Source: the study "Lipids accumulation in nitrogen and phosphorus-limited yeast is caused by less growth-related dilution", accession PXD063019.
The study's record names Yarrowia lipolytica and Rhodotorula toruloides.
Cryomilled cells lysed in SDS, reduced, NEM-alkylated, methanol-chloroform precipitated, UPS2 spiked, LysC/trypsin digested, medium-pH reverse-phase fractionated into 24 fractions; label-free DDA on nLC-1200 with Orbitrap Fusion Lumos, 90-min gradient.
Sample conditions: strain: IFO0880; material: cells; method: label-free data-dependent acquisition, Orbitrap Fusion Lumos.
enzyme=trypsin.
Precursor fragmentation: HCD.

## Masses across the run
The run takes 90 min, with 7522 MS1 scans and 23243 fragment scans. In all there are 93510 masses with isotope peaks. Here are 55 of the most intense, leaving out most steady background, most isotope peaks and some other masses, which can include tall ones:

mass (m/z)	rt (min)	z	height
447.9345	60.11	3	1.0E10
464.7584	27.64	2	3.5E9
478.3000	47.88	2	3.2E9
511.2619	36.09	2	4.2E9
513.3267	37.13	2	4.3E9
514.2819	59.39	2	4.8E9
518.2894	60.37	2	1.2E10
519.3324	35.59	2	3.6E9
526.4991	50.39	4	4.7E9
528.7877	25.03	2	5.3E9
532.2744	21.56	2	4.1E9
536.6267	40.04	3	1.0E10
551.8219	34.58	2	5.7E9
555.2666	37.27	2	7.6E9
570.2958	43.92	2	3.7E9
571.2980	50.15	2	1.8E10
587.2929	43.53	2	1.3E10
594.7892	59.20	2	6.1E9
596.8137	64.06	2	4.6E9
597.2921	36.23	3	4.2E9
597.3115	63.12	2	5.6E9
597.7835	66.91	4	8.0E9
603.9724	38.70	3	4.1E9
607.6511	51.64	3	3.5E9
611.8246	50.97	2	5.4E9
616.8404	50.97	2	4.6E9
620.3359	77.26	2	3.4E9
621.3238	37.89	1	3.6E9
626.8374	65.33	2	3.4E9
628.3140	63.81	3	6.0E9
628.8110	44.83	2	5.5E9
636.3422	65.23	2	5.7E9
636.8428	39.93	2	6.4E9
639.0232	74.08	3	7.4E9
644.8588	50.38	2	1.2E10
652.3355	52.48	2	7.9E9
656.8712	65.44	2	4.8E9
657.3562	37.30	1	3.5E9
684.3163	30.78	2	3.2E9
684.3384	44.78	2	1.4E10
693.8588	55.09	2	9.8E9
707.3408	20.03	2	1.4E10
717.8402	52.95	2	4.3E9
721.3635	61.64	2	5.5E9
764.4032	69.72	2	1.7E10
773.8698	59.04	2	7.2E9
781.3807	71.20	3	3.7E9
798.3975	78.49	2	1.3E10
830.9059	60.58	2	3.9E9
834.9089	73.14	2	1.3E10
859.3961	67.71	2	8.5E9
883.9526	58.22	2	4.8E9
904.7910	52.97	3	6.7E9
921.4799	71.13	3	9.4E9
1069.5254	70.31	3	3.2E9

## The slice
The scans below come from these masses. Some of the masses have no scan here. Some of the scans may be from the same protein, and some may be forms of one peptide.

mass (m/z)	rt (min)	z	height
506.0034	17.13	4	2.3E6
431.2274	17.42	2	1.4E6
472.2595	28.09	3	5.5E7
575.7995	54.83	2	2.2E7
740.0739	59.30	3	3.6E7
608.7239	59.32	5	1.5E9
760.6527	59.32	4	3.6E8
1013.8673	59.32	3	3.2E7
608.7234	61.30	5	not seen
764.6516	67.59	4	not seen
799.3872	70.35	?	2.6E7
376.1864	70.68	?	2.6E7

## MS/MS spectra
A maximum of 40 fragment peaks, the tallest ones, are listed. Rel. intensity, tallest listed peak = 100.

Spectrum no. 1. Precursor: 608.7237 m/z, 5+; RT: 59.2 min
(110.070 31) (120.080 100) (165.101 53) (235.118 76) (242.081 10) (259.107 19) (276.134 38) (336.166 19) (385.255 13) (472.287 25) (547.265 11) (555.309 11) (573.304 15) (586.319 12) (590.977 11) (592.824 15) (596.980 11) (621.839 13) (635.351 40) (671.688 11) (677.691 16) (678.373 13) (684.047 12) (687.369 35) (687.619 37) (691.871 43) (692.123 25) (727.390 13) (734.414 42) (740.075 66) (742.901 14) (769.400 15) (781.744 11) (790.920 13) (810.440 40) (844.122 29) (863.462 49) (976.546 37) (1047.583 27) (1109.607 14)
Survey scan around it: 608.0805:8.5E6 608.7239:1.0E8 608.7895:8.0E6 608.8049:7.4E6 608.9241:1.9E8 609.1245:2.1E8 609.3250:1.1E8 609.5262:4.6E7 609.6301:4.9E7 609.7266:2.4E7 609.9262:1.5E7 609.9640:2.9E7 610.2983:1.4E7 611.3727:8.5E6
Peak identities:
imm. H 110.070
imm. F 120.080
int(PH) 235.118
b2-NH3 259.107
b2 276.134
int(PHT) 336.166
y3 385.255
y4 472.287
int(PHTPN) 547.265
y10++ 592.824
y5 635.351
y18+++ 684.047
y6 734.414
y20+++ 740.075
b21+++ 769.400
y22+++ 810.440
y23+++ 844.122
y7 863.462
y8 976.546
y9 1047.583
y20++ 1109.607
Hits:
- FQPHTPNPATRPQNVGIHAIEVYSPLR: almost certain, 99%
Protein: Hydroxymethylglutaryl-CoA synthase (AAT19DRAFT_12122, A0A2T0AFE1)

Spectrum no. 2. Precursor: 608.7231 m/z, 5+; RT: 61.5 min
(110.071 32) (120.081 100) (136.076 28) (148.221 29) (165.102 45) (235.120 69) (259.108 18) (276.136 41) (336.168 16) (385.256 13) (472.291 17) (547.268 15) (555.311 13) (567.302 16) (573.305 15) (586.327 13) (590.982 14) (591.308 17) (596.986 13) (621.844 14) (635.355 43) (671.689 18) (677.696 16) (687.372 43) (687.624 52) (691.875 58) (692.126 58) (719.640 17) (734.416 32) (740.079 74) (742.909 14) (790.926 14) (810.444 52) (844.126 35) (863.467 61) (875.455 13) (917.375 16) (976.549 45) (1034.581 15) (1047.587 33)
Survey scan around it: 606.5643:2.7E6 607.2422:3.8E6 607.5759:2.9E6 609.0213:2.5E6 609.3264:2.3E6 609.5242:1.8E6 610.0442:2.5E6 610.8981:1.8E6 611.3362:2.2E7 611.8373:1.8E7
The same precursor as scan 1, but 2 min later. The peaks in common include that scan's y5, y6, y7, y8, y9, y20+++, y22+++ and y23+++.
Peak identities:
imm. H 110.071
imm. F 120.081
imm. Y 136.076
int(PH) 235.120
b2-NH3 259.108
b2 276.136
int(PHT) 336.168
y3 385.256
y4 472.291
int(PHTPN) 547.268
y5 635.355
y6 734.416
y20+++ 740.079
y22+++ 810.444
y23+++ 844.126
y7 863.467
y8 976.549
y9 1047.587
Hits:
- FQPHTPNPATRPQNVGIHAIEVYSPLR: highly likely, 90%
Protein: Hydroxymethylglutaryl-CoA synthase (AAT19DRAFT_12122, A0A2T0AFE1)

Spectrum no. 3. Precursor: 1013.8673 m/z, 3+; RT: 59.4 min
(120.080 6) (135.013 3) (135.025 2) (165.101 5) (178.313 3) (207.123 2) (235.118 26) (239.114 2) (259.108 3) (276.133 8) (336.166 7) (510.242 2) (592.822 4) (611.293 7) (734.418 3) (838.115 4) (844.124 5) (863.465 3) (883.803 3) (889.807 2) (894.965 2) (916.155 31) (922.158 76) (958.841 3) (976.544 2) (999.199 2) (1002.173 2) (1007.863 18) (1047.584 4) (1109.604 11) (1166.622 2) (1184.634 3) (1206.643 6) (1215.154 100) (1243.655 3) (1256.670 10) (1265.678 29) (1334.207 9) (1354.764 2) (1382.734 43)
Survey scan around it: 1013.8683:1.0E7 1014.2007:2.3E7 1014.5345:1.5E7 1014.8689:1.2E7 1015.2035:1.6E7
The same neutral mass as scan 2, in a different charge state, but 2 min earlier. Shared peaks include scan 2's b2, y6, y7, y8 and y9.
Peak identities:
imm. F 120.080
int(PH-CO) 207.123
int(PH) 235.118
int(HT) 239.114
b2-NH3 259.108
b2 276.133
int(PHT) 336.166
b4 510.242
y10++ 592.822
b5 611.293
y6 734.418
y7 863.465
y24+++ 889.807
y25+++ 922.158
y8 976.544
prec-H2O+++ 1007.863
y9 1047.584
y20++ 1109.604
y21++ 1166.622
y10 1184.634
y22-NH3++ 1206.643
y22++ 1215.154
y23-H2O++ 1256.670
y23++ 1265.678
y24++ 1334.207
y25++ 1382.734
Hits:
- FQPHTPNPATRPQNVGIHAIEVYSPLR: highly likely, 90%
Protein: Hydroxymethylglutaryl-CoA synthase (AAT19DRAFT_12122, A0A2T0AFE1)

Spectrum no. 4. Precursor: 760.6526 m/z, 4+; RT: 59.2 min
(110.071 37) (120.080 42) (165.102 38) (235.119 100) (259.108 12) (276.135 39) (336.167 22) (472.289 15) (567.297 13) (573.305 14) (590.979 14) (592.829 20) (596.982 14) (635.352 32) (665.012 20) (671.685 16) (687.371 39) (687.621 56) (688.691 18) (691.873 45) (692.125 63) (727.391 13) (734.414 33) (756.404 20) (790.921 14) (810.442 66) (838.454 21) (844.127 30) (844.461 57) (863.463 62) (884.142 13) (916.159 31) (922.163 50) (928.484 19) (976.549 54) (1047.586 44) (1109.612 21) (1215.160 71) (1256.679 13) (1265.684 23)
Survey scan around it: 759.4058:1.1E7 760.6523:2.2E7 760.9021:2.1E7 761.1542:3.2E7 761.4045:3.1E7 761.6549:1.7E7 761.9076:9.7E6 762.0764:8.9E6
Same neutral mass as scan 1, in a different charge state and at about the same time. The peaks in common include scan 1's y5, y7, y8, y9, y10++, y20++, y22+++ and y23+++.
Peak identities:
imm. H 110.071
imm. F 120.080
int(PH) 235.119
b2-NH3 259.108
b2 276.135
int(PHT) 336.167
y4 472.289
y10++ 592.829
y5 635.352
b18+++ 665.012
b19+++ 688.691
y25++++ 691.873
y25++++ iso1 692.125
prec-NH3++++ 756.404
y22+++ 810.442
y23+++ 844.127
y23+++ iso1 844.461
y7 863.463
y25+++ 922.163
b17++ 928.484
y8 976.549
y9 1047.586
y20++ 1109.612
y22++ 1215.160
y23-H2O++ 1256.679
y23++ 1265.684
Hits:
- FQPHTPNPATRPQNVGIHAIEVYSPLR: highly likely, 90%
Protein: Hydroxymethylglutaryl-CoA synthase (AAT19DRAFT_12122, A0A2T0AFE1)

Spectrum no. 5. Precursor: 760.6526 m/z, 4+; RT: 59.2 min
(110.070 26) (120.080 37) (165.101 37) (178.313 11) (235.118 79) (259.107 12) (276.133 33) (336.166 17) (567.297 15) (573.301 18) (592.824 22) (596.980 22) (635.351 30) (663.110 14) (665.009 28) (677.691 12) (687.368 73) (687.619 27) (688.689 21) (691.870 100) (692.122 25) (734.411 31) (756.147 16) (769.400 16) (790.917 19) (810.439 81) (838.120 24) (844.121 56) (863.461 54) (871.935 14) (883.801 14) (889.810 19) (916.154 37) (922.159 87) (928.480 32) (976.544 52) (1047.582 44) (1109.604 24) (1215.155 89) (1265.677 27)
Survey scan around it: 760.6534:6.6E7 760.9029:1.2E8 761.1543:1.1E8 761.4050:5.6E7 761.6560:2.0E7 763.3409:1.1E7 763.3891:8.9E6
Same precursor as scan 4 and at about the same time. Recurring here: scan 4's y10++, y20++, y22++, y22+++, y23++, y23+++, y25+++ and y25++++.
Peak identities:
imm. H 110.070
imm. F 120.080
int(PH) 235.118
b2-NH3 259.107
b2 276.133
int(PHT) 336.166
y10++ 592.824
y5 635.351
b18+++ 665.009
b19+++ 688.689
y25++++ 691.870
y25++++ iso1 692.122
prec-H2O++++ 756.147
b21+++ 769.400
y22+++ 810.439
y23+++ 844.121
y7 863.461
b16++ 871.935
y24+++ 889.810
y25+++ 922.159
b17++ 928.480
y8 976.544
y9 1047.582
y20++ 1109.604
y22++ 1215.155
y23++ 1265.677
Hits:
- FQPHTPNPATRPQNVGIHAIEVYSPLR: highly likely, 90%
Protein: Hydroxymethylglutaryl-CoA synthase (AAT19DRAFT_12122, A0A2T0AFE1)

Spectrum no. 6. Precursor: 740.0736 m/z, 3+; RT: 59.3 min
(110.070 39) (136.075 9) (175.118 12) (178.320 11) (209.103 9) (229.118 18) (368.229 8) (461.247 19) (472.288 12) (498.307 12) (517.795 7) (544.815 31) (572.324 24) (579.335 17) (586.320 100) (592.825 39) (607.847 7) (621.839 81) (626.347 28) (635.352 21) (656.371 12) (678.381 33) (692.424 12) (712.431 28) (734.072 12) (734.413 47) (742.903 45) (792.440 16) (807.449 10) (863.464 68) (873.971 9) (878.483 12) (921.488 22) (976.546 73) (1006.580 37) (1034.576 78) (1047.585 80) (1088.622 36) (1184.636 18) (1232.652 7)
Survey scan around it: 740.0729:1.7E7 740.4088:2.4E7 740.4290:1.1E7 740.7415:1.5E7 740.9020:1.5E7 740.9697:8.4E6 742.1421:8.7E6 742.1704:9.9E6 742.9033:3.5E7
Compared with scan 2, this peptide measures about 821.38 Da lighter. Recurring here: scan 2's y4, y5, y6, y7, y8 and y9.
Peak identities:
imm. H 110.070
imm. Y 136.075
y1 175.118
int(HA) 209.103
int(EV) 229.118
y3-NH3 368.229
b9++ 461.247
y4 472.288
b10++ 517.795
b11++ 586.320
y10++ 592.825
b12++ 621.839
y5 635.352
b13++ 678.381
prec-H2O+++ 734.072
y6 734.413
b14++ 742.903
b15++ 792.440
y7 863.464
b16++ 873.971
b9 921.488
y8 976.546
a10 1006.580
b10 1034.576
y9 1047.585
y10 1184.636
Hits:
- PATRPQNVGIHAIEVYSPLR: highly likely, 90%
Protein: Hydroxymethylglutaryl-CoA synthase (AAT19DRAFT_12122, A0A2T0AFE1)

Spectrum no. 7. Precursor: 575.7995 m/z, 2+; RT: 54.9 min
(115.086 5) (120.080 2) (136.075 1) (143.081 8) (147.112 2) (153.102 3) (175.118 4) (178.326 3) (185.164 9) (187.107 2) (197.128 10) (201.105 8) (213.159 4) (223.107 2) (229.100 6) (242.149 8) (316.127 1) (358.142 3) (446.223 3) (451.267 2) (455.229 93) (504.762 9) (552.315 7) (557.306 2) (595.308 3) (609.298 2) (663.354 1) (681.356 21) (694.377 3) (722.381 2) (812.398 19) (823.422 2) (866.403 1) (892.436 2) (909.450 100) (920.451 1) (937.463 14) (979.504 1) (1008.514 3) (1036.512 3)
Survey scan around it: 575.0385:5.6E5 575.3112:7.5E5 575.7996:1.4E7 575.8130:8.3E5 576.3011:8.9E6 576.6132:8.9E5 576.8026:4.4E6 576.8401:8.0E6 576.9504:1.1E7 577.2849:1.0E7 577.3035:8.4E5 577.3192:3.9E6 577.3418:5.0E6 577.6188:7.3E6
Peak identities:
a2 115.086
imm. Y 136.075
b2 143.081
y1 175.118
int(VP) 197.128
int(PM-CO) 201.105
int(PM) 229.100
b3 242.149
int(PME) 358.142
y7-H2O++ 446.223
y3 451.267
y7++ 455.229
y8++ 504.762
y4 552.315
y5 681.356
y6 812.398
y7 909.450
y8 1008.514
Hits:
- AAVPMETYLR: almost certain, 99%
Protein: RHTO0S06e06480g1_1 (RHTO0S_06e06480g, A0A061AW45)

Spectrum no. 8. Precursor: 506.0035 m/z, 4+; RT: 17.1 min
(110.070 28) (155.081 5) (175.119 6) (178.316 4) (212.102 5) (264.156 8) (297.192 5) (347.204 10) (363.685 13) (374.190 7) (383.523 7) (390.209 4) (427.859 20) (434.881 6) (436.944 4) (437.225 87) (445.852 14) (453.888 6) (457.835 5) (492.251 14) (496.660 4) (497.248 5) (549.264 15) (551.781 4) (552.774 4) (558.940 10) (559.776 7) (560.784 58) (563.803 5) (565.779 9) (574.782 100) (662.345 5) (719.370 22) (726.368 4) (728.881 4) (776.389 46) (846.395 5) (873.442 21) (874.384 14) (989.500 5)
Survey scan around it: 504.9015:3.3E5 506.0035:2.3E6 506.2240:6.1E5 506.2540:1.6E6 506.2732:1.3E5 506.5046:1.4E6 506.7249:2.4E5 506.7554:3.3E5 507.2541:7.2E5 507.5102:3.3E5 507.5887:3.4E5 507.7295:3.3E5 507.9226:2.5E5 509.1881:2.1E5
Peak identities:
imm. H 110.070
int(PG) 155.081
y1 175.119
int(PGG) 212.102
y3 347.204
b6++ 363.685
b10+++ 383.523
b12+++ 434.881
y9++ 437.225
b13+++ 453.888
b9-H2O++ 497.248
y5 549.264
b16+++ 558.940
b10-H2O++ 565.779
b10++ 574.782
y6 662.345
y7 719.370
b6 726.368
y8 776.389
y9 873.442
Hits:
- RNRPSDTPSHPGGLSDTAR: highly likely, 90%
Protein: Pre-mRNA-splicing factor ATP-dependent RNA helicase PRP16 (FGENESH: predicted gene_8.129, A0A0K3CHJ6)

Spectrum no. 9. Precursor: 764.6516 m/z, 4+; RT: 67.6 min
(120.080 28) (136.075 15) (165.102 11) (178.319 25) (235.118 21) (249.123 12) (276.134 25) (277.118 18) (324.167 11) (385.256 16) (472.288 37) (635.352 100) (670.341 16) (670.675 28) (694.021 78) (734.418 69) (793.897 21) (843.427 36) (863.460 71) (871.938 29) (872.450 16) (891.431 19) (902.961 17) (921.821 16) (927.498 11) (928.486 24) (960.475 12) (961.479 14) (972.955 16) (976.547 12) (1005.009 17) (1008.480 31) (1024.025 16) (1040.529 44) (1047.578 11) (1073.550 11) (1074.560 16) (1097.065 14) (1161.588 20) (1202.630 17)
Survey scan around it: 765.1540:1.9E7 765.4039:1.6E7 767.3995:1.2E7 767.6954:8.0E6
Peak identities:
imm. F 120.080
imm. Y 136.075
int(PH) 235.118
b2 276.134
int(GIH[Oxidation]) 324.167
y3 385.256
y4 472.288
y5 635.352
b18+++ 670.341
b18+++ iso1 670.675
b19+++ 694.021
y6 734.418
b14++ 793.897
b15++ 843.427
y7 863.460
b16++ 871.938
y25+++ 927.498
b17++ 928.486
y8 976.547
b18++ 1005.009
b19++ 1040.529
y9 1047.578
b20++ 1097.065
b21++ 1161.588
Hits:
- FQPHTPNPATRPQNVGIH[Oxidation]AIEVYSPLR: about even, 40%
- none of these: about even, 60%
Protein: Hydroxymethylglutaryl-CoA synthase (AAT19DRAFT_12122, A0A2T0AFE1), if the peptide is right

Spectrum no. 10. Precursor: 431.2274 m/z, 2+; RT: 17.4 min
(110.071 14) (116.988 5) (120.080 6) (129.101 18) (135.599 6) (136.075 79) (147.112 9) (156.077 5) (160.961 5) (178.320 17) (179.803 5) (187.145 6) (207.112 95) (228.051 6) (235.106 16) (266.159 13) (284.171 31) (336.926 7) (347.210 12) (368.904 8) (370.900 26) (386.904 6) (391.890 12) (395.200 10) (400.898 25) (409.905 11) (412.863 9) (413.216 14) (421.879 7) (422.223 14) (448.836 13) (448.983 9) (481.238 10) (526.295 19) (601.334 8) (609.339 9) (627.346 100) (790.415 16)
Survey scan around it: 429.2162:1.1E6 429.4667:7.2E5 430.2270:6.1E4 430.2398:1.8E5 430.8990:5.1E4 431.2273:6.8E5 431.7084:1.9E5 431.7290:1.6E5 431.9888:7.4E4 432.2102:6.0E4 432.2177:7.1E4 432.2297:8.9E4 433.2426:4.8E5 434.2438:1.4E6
Peak identities:
imm. H 110.071
y1-H2O 129.101
imm. Y 136.075
y1 147.112
a2 207.112
b2 235.106
y2-H2O 266.159
y2 284.171
y3-H2O 395.200
y3 413.216
prec-H2O++ 422.223
int(TLEH) 481.238
y4 526.295
y5-H2O 609.339
y5 627.346
y6 790.415
Hits:
- AYTLEHK: almost certain, 98%
Protein: RHTO0S08e03884g1_1 (RHTO0S_08e03884g, A0A061B6Z3)

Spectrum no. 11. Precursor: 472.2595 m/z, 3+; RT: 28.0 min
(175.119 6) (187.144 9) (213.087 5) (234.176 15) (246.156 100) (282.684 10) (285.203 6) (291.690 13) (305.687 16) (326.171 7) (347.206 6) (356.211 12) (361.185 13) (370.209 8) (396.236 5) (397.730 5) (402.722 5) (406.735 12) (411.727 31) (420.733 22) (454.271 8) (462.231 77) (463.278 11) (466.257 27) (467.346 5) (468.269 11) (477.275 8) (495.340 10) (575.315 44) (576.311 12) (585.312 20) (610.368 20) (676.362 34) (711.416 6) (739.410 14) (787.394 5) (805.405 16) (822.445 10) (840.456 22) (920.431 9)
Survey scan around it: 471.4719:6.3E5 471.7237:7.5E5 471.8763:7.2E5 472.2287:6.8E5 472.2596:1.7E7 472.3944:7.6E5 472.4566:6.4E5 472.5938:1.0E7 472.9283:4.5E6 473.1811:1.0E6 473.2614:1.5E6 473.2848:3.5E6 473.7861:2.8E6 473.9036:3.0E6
Peak identities:
y1 175.119
y2 246.156
b2 285.203
b5++ 305.687
int(PLD) 326.171
y3 361.185
b6++ 370.209
b7-H2O++ 411.727
b7++ 420.733
y4 462.231
prec-H2O+++ 466.257
a4 467.346
b8-H2O++ 468.269
b8++ 477.275
b4 495.340
y5 575.315
b10-H2O++ 576.311
b10++ 585.312
b5 610.368
y6 676.362
a6 711.416
b6 739.410
y7-H2O 787.394
y7 805.405
b7-H2O 822.445
b7 840.456
y8 920.431
Hits:
- RKPLDETITDAR: almost certain, 99%
Protein: Chaperone regulator (FGENESH: predicted gene_3.53, A0A0K3CEW6)

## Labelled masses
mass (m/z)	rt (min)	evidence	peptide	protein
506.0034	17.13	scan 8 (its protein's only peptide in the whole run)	RNRPSDTPSHPGGLSDTAR	Pre-mRNA-splicing factor ATP-dependent RNA helicase PRP16 (A0A0K3CHJ6) (rests on one peptide)
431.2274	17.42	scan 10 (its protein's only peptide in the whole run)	AYTLEHK	RHTO0S08e03884g1_1 (A0A061B6Z3) (rests on one peptide)
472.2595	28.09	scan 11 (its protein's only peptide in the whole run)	RKPLDETITDAR	Chaperone regulator (A0A0K3CEW6) (rests on one peptide)
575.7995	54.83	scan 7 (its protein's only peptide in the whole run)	AAVPMETYLR	RHTO0S06e06480g1_1 (A0A061AW45) (rests on one peptide)
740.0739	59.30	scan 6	PATRPQNVGIHAIEVYSPLR	Hydroxymethylglutaryl-CoA synthase (A0A2T0AFE1)
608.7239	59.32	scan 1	FQPHTPNPATRPQNVGIHAIEVYSPLR	Hydroxymethylglutaryl-CoA synthase (A0A2T0AFE1)
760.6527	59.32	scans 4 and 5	FQPHTPNPATRPQNVGIHAIEVYSPLR	Hydroxymethylglutaryl-CoA synthase (A0A2T0AFE1)
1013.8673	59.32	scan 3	FQPHTPNPATRPQNVGIHAIEVYSPLR	Hydroxymethylglutaryl-CoA synthase (A0A2T0AFE1)
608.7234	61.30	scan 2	FQPHTPNPATRPQNVGIHAIEVYSPLR	Hydroxymethylglutaryl-CoA synthase (A0A2T0AFE1)
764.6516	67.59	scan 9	FQPHTPNPATRPQNVGIH[Oxidation]AIEVYSPLR (only a guess)	Hydroxymethylglutaryl-CoA synthase (A0A2T0AFE1), if the peptide is right
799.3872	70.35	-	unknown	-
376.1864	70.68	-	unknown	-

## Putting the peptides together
- Scans 1, 2, 3, 4, 5 and 6: 2 peptides of Hydroxymethylglutaryl-CoA synthase (AAT19DRAFT_12122, A0A2T0AFE1). These scans cover residues 9-35 of its 484 residues. Scan 9 may belong here too.